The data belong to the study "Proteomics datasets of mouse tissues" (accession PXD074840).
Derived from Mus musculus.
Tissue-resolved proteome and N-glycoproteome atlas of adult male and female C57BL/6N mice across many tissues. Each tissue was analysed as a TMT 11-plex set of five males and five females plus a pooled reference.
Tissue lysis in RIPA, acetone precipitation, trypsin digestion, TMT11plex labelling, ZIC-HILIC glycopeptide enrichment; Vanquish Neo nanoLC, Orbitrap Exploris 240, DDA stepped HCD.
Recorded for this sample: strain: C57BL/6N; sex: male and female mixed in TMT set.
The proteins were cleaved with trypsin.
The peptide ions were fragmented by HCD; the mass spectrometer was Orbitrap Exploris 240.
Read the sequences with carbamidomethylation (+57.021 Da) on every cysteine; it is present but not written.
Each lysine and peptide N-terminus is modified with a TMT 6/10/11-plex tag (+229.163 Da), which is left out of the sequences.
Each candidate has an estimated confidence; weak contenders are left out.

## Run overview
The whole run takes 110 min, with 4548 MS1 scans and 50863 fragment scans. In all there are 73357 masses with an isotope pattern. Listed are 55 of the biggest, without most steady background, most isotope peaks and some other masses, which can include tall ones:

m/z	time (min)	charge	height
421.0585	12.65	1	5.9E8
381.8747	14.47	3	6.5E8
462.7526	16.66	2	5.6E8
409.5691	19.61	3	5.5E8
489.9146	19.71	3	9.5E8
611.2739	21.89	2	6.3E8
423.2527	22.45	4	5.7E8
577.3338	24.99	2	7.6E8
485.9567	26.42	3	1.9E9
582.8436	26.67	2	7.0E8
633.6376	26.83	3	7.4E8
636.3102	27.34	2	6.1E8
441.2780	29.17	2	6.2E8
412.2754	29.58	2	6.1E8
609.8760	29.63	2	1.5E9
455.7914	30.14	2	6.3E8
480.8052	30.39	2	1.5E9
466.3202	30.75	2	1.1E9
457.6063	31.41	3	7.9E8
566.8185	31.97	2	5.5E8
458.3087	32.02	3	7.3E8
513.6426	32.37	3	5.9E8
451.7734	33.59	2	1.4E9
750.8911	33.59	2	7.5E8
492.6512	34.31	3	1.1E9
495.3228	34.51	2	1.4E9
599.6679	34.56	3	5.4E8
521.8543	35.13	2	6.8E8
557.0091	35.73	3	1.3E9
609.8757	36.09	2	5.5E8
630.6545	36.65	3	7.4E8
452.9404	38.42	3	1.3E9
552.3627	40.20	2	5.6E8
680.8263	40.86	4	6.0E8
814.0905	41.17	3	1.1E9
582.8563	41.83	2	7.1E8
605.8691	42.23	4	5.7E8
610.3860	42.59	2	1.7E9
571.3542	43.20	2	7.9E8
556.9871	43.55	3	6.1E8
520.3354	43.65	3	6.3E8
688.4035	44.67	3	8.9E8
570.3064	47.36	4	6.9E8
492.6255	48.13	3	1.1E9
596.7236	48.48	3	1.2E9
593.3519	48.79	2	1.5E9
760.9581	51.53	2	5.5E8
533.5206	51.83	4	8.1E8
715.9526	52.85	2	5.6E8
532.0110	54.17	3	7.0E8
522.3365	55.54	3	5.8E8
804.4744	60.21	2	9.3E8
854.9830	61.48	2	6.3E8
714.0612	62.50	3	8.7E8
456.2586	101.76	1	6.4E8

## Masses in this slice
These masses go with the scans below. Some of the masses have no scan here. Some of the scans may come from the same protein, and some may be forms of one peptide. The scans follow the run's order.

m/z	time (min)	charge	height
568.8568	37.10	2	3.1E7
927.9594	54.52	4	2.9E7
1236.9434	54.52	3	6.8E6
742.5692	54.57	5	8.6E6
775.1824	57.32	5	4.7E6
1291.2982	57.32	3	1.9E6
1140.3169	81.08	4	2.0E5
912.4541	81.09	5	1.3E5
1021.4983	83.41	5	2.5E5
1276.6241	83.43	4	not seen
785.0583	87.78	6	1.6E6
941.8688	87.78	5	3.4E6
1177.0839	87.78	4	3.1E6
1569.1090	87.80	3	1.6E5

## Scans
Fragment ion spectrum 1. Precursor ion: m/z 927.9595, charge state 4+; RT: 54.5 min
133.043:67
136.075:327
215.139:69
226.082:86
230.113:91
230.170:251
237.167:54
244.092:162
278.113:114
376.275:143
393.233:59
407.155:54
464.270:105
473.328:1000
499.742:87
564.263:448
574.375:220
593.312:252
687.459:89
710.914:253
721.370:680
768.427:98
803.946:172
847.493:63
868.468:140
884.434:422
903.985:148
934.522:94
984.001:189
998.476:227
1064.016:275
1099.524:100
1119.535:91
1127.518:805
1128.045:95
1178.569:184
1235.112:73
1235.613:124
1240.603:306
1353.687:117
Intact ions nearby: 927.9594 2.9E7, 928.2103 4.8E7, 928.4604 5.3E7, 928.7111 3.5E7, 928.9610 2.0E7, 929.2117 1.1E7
Best candidate: YAEQYNEILTQCCAEADKESCLTPK
Confidence in the match: secure, 99%
Other contenders: none
Peaks accounted for:
y1 +K 376.275
y2 +P 473.328
y2(2+) 237.167
y3 +T 574.375
y4 +L 687.459
y5 +C 847.493
y6 +S 934.522
y8(2+) +KE 710.914
y9(2+) +D 768.427
y10(2+) +A 803.946
y11(2+) +E 868.468
y12(2+) +A 903.985
y13(2+) +C 984.001
y14(2+) +C 1064.016
y15(2+) +Q 1128.045
y16(2+) +T 1178.569
y17(2+) +L 1235.112
b1 +Y 393.233
b2 +A 464.270
b3 +E 593.312
b4 +Q 721.370
b5 +Y 884.434
b6 +N 998.476
b7 +E 1127.518
b8 +I 1240.603
b9 +L 1353.687
y15-17(2+) 1119.535
a7 1099.524
int. LT 215.139
int. NE-18 226.082
int. TQ 230.113
int. NE 244.092
int. YN 278.113
int. YNE 407.155
imm C(cam) 133.043
imm Y 136.075
tag ion 230.170
y17(2+) iso1 1235.613

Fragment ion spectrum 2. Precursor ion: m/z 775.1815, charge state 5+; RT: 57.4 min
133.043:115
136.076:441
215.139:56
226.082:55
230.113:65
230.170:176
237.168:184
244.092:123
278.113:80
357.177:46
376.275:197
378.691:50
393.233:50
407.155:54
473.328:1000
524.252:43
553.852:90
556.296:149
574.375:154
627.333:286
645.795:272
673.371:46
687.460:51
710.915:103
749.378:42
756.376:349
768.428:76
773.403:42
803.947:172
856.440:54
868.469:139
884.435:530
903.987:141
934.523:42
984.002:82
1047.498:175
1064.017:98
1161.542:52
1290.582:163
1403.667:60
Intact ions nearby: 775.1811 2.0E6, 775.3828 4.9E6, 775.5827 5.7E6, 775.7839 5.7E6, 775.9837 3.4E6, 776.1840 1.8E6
Compared with scan 1, this peptide measures about 163.06 Da heavier. Shared peaks include scan 1's y6, y8(2+), y9(2+), y10(2+), y11(2+), y12(2+), y13(2+) and y14(2+). Shifted by that mass: that scan's b2 to 627.333 (b3 here), b3 to 756.376 (b4 here), b4 to 884.435 (b5 here), b5 to 1047.498 (b6 here), b6 to 1161.542 (b7 here).
Best candidate: YYAEQYNEILTQCCAEADKESCLTPK
Confidence in the match: secure, 99%
Other contenders: none
Peaks accounted for:
y1 +K 376.275
y2 +P 473.328
y2(2+) 237.168
y3 +T 574.375
y4 +L 687.460
y6 +SC 934.523
y8(2+) +KE 710.915
y9(2+) +D 768.428
y10(2+) +A 803.947
y11(2+) +E 868.469
y12(2+) +A 903.987
y13(2+) +C 984.002
y14(2+) +C 1064.017
b1 +Y 393.233
b2 +Y 556.296
b3 +A 627.333
b4 +E 756.376
b5 +Q 884.435
b6 +Y 1047.498
b7 +N 1161.542
b8 +E 1290.582
b9 +I 1403.667
a5 856.440
int. LT 215.139
int. NE-18 226.082
int. TQ 230.113
int. NE 244.092
int. YN 278.113
int. NEI 357.177
int. YNE 407.155
int. EADK 673.371
imm C(cam) 133.043
imm Y 136.076
tag ion 230.170

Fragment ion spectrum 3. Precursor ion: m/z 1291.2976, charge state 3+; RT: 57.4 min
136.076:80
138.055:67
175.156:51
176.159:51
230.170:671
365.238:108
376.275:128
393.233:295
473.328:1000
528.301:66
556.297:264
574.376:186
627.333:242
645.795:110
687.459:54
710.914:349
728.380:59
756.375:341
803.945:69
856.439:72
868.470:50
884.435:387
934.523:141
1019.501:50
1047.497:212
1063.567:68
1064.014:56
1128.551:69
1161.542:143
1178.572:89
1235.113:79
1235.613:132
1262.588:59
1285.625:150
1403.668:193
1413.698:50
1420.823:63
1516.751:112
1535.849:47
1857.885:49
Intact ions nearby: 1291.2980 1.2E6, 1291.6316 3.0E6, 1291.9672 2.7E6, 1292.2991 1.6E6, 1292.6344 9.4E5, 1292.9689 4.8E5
Same neutral mass as scan 2, at another charge and at about the same time. The peaks in common include that scan's y2, y3, y4, y6, y8(2+), y10(2+), y11(2+) and y14(2+).
Best candidate: YYAEQYNEILTQCCAEADKESCLTPK
Confidence in the match: secure, 99%
Other contenders: none
Peaks accounted for:
y1 +K 376.275
y2 +P 473.328
y3 +T 574.376
y4 +L 687.459
y6 +SC 934.523
y7 +E 1063.567
y8 +K 1420.823
y8(2+) 710.914
y9 +D 1535.849
y10(2+) +A 803.945
y11(2+) +E 868.470
y14(2+) +CCA 1064.014
y16(2+) +TQ 1178.572
y17(2+) +L 1235.113
b1 +Y 393.233
b2 +Y 556.297
b3 +A 627.333
b4 +E 756.375
b5 +Q 884.435
b6 +Y 1047.497
b7 +N 1161.542
b9 +EI 1403.668
b10 +L 1516.751
a1 365.238
a2 528.301
a4 728.380
a5 856.439
a6 1019.501
precursor-17(3+) 1285.625
imm Y 136.076
tag ion 230.170
y17(2+) iso1 1235.613

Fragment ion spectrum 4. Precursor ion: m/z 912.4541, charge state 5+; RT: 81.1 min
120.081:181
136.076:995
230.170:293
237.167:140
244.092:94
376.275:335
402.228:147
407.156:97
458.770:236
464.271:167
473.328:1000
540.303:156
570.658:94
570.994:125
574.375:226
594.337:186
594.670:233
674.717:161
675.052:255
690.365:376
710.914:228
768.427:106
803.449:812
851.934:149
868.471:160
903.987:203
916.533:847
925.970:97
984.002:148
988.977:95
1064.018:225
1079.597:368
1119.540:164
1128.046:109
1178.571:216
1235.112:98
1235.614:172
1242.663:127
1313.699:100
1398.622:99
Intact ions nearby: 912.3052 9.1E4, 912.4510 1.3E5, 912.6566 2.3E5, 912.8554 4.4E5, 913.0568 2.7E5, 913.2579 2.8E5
Compared with scan 2, this peptide measures about 686.36 Da heavier. The peaks in common include scan 2's y2(2+), y3, y8(2+), y9(2+), y11(2+), y12(2+), y13(2+) and y14(2+). Shifted by that mass: scan 2's b1 to 1079.597 (b7 here), b2 to 1242.663 (b8 here), b3 to 1313.699 (b9 here).
Best candidate: YAPELLYYAEQYNEILTQCCAEADKESCLTPK
Confidence in the match: secure, 99%
Other contenders: none
Peaks accounted for:
y1 +K 376.275
y2 +P 473.328
y2(2+) 237.167
y3 +T 574.375
y8(2+) 710.914
y9(2+) +D 768.427
y11(2+) +EA 868.471
y12(2+) +A 903.987
y13(2+) +C 984.002
y14(2+) +C 1064.018
y15(2+) +Q 1128.046
y16(2+) +T 1178.571
y17(2+) +L 1235.112
b2 +YA 464.271
b4 +PE 690.365
b5 +L 803.449
b6 +L 916.533
b7 +Y 1079.597
b8 +Y 1242.663
b9 +A 1313.699
y15-17(2+) 1119.540
int. NE 244.092
int. YNE 407.156
imm Y 136.076
tag ion 230.170
y17(2+) iso1 1235.614

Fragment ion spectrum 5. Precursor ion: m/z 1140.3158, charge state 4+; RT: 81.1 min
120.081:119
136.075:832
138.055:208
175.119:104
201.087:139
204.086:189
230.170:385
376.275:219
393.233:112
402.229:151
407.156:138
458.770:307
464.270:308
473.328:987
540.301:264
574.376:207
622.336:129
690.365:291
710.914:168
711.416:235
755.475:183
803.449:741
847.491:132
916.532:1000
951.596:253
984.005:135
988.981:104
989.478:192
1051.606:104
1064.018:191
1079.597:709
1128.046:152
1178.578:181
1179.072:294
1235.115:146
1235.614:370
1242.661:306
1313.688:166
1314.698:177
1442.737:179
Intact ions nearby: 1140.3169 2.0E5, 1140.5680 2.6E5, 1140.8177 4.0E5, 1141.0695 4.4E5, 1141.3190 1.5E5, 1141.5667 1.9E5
Same neutral mass as scan 4, in a different charge state and at about the same time. Shared peaks include scan 4's y2, y3, y8(2+), y13(2+), y14(2+), y15(2+), y16(2+) and y17(2+).
Best candidate: YAPELLYYAEQYNEILTQCCAEADKESCLTPK
Confidence in the match: secure, 99%
Other contenders: none
Peaks accounted for:
y1 +K 376.275
y2 +P 473.328
y3 +T 574.376
y5 +CL 847.491
y8(2+) +KES 710.914
y13(2+) 984.005
y14(2+) +C 1064.018
y15(2+) +Q 1128.046
y16(2+) +T 1178.578
y17(2+) +L 1235.115
b1 +Y 393.233
b2 +A 464.270
b4 +PE 690.365
b5 +L 803.449
b6 +L 916.532
b7 +Y 1079.597
b8 +Y 1242.661
b9 +A 1313.688
b10 +E 1442.737
a7 1051.606
int. AE 201.087
int. YNE 407.156
imm Y 136.075
tag ion 230.170
y8(2+) iso1 711.416
y16(2+) iso1 1179.072
y17(2+) iso1 1235.614
b9 iso1 1314.698

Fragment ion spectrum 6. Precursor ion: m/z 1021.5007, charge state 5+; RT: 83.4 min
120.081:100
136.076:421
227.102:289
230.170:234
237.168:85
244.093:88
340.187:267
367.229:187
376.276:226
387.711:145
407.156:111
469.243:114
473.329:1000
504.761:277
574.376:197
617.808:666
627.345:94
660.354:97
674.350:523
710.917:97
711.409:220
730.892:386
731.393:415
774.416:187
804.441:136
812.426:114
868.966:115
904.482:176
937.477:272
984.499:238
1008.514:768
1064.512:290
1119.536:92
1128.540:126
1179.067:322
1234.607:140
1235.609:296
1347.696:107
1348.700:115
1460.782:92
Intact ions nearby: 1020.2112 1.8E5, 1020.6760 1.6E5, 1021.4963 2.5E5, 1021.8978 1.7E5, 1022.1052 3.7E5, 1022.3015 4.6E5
Best candidate: none found

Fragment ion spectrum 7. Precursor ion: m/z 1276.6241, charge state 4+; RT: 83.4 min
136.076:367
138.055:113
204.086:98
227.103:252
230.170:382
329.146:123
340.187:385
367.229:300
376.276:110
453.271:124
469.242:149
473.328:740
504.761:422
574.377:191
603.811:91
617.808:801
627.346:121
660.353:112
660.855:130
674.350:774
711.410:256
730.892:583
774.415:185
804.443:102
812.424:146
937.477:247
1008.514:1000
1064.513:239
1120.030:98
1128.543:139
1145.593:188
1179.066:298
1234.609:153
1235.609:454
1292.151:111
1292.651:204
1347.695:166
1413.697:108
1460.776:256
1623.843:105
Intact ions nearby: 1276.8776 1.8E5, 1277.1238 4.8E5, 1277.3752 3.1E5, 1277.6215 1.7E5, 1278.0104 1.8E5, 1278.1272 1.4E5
Best candidate: unassigned

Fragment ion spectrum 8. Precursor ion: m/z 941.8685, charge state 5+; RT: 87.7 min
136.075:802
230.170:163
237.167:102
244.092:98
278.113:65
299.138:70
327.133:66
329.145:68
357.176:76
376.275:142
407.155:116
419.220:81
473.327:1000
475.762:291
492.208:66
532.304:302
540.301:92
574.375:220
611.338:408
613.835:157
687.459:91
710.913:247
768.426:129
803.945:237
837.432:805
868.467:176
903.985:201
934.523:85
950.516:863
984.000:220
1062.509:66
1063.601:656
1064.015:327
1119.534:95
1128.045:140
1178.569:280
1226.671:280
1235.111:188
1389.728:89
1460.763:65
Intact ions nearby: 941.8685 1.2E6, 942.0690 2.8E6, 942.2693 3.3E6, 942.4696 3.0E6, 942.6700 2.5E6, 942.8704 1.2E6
Against scan 4, this peptide measures about 147.07 Da heavier. The peaks in common include that scan's y9(2+), y11(2+), y12(2+), y13(2+), y14(2+), y15(2+), y16(2+) and y17(2+). Moved by the same mass: that scan's b2 to 611.338 (b3 here), b4 to 837.432 (b5 here), b5 to 950.516 (b6 here), b6 to 1063.601 (b7 here), b7 to 1226.671 (b8 here).
Best candidate: FYAPELLYYAEQYNEILTQCCAEADKESCLTPK
Confidence in the match: secure, 99%
Other contenders: none
Peaks accounted for:
y1 +K 376.275
y2 +P 473.327
y2(2+) 237.167
y3 +T 574.375
y4 +L 687.459
y6 +SC 934.523
y8(2+) +KE 710.913
y9(2+) +D 768.426
y10(2+) +A 803.945
y11(2+) +E 868.467
y12(2+) +A 903.985
y13(2+) +C 984.000
y14(2+) +C 1064.015
y15(2+) +Q 1128.045
y16(2+) +T 1178.569
y17(2+) +L 1235.111
b2 +FY 540.301
b3 +A 611.338
b5 +PE 837.432
b6 +L 950.516
b7 +L 1063.601
b8 +Y 1226.671
b9 +Y 1389.728
b10 +A 1460.763
y15-17(2+) 1119.534
int. NE 244.092
int. YN 278.113
int. YY-28 299.138
int. YY 327.133
int. AEQ 329.145
int. NEI 357.176
int. YNE 407.155
int. YAEQ 492.208
imm Y 136.075
tag ion 230.170

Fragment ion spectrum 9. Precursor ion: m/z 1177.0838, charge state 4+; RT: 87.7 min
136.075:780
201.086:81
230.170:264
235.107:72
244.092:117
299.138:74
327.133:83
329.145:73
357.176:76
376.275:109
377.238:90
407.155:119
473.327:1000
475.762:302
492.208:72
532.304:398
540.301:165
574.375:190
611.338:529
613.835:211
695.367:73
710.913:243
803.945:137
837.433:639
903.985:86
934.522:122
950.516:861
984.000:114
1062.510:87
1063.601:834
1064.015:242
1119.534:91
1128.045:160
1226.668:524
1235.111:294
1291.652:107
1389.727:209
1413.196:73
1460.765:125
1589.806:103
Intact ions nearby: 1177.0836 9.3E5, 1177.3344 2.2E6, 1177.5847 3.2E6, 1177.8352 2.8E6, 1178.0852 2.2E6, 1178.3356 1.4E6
The same neutral mass as scan 8, in a different charge state and at about the same time. The peaks in common include scan 8's y6, y8(2+), y10(2+), y12(2+), y13(2+), y14(2+), y15(2+) and y17(2+).
Best candidate: FYAPELLYYAEQYNEILTQCCAEADKESCLTPK
Confidence in the match: secure, 99%
Other contenders: none
Peaks accounted for:
y1 +K 376.275
y2 +P 473.327
y3 +T 574.375
y6 +SCL 934.522
y8(2+) +KE 710.913
y10(2+) +AD 803.945
y12(2+) +AE 903.985
y13(2+) +C 984.000
y14(2+) +C 1064.015
y15(2+) +Q 1128.045
y17(2+) +LT 1235.111
y18(2+) +I 1291.652
y20(2+) +NE 1413.196
b1 +F 377.238
b2 +Y 540.301
b3 +A 611.338
b5 +PE 837.433
b6 +L 950.516
b7 +L 1063.601
b8 +Y 1226.668
b9 +Y 1389.727
b10 +A 1460.765
b11 +E 1589.806
y15-17(2+) 1119.534
int. AE 201.086
int. YA 235.107
int. NE 244.092
int. YY-28 299.138
int. YY 327.133
int. AEQ 329.145
int. NEI 357.176
int. YNE 407.155
int. YAEQ 492.208
imm Y 136.075
tag ion 230.170

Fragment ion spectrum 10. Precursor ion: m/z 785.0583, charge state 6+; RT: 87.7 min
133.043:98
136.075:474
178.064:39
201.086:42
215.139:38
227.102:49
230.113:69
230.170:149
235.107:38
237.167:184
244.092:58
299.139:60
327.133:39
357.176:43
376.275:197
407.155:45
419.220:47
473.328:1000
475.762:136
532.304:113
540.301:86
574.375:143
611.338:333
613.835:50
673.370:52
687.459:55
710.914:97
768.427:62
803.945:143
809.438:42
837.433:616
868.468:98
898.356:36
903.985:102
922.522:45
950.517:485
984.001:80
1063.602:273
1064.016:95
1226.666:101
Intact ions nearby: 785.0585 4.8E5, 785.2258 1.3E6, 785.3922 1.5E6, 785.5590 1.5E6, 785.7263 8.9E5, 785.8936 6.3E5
Same neutral mass as scan 8, in a different charge state and at about the same time. Recurring here: scan 8's y4, y8(2+), y9(2+), y10(2+), y11(2+), y12(2+), y13(2+) and y14(2+).
Best candidate: FYAPELLYYAEQYNEILTQCCAEADKESCLTPK
Confidence in the match: secure, 99%
Other contenders: none
Peaks accounted for:
y1 +K 376.275
y2 +P 473.328
y2(2+) 237.167
y3 +T 574.375
y4 +L 687.459
y8(2+) 710.914
y9(2+) +D 768.427
y10(2+) +A 803.945
y11(2+) +E 868.468
y12(2+) +A 903.985
y13(2+) +C 984.001
y14(2+) +C 1064.016
b2 +FY 540.301
b3 +A 611.338
b5 +PE 837.433
b6 +L 950.517
b7 +L 1063.602
b8 +Y 1226.666
a5 809.438
a6 922.522
int. AE 201.086
int. LT 215.139
int. PE 227.102
int. TQ 230.113
int. YA 235.107
int. NE 244.092
int. YY-28 299.139
int. YY 327.133
int. NEI 357.176
int. YNE 407.155
int. EADK 673.370
imm C(cam) 133.043
imm Y 136.075
tag ion 230.170

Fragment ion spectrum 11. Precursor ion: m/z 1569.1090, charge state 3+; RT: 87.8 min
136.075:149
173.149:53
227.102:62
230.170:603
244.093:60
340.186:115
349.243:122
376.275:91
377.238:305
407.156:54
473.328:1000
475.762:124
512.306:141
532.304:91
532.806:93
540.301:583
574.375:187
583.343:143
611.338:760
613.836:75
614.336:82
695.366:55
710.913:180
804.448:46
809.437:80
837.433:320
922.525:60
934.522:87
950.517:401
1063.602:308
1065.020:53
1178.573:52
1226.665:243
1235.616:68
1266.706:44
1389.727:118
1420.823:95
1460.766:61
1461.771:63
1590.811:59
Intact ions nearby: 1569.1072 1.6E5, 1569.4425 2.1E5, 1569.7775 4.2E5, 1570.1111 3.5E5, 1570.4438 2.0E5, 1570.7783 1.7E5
Same neutral mass as scan 9, at another charge and at about the same time. Recurring here: that scan's b8, b9, b10, y1, y2, y3, y6 and y8(2+).
Best candidate: FYAPELLYYAEQYNEILTQCCAEADKESCLTPK
Confidence in the match: probable, 90%
Other contenders: none
Peaks accounted for:
y1 +K 376.275
y2 +P 473.328
y3 +T 574.375
y6 +SCL 934.522
y8 +KE 1420.823
y8(2+) 710.913
y16(2+) 1178.573
b1 +F 377.238
b2 +Y 540.301
b3 +A 611.338
b5 +PE 837.433
b6 +L 950.517
b7 +L 1063.602
b8 +Y 1226.665
b9 +Y 1389.727
b10 +A 1460.766
a1 349.243
a2 512.306
a3 583.343
a5 809.437
a6 922.525
int. PE 227.102
int. NE 244.093
int. PEL 340.186
int. YNE 407.156
imm Y 136.075
tag ion 230.170
b10 iso1 1461.771

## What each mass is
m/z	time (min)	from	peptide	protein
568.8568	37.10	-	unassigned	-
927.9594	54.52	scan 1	YAEQYNEILTQCCAEADKESCLTPK	Alb
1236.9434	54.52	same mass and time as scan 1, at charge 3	YAEQYNEILTQCCAEADKESCLTPK	Alb
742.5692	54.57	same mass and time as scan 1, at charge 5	YAEQYNEILTQCCAEADKESCLTPK	Alb
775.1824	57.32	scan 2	YYAEQYNEILTQCCAEADKESCLTPK	Alb
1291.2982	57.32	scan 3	YYAEQYNEILTQCCAEADKESCLTPK	Alb
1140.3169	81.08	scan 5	YAPELLYYAEQYNEILTQCCAEADKESCLTPK	Alb
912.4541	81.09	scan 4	YAPELLYYAEQYNEILTQCCAEADKESCLTPK	Alb
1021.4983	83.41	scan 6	unassigned	-
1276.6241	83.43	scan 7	unassigned	-
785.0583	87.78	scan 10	FYAPELLYYAEQYNEILTQCCAEADKESCLTPK	Alb
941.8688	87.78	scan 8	FYAPELLYYAEQYNEILTQCCAEADKESCLTPK	Alb
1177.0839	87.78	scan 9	FYAPELLYYAEQYNEILTQCCAEADKESCLTPK	Alb
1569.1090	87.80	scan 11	FYAPELLYYAEQYNEILTQCCAEADKESCLTPK	Alb

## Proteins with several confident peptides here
- Scans 1, 2, 3, 4, 5, 8, 9, 10 and 11: 4 peptides of Albumin (Alb, P07724). These scans cover residues 173-205 of its 608 residues.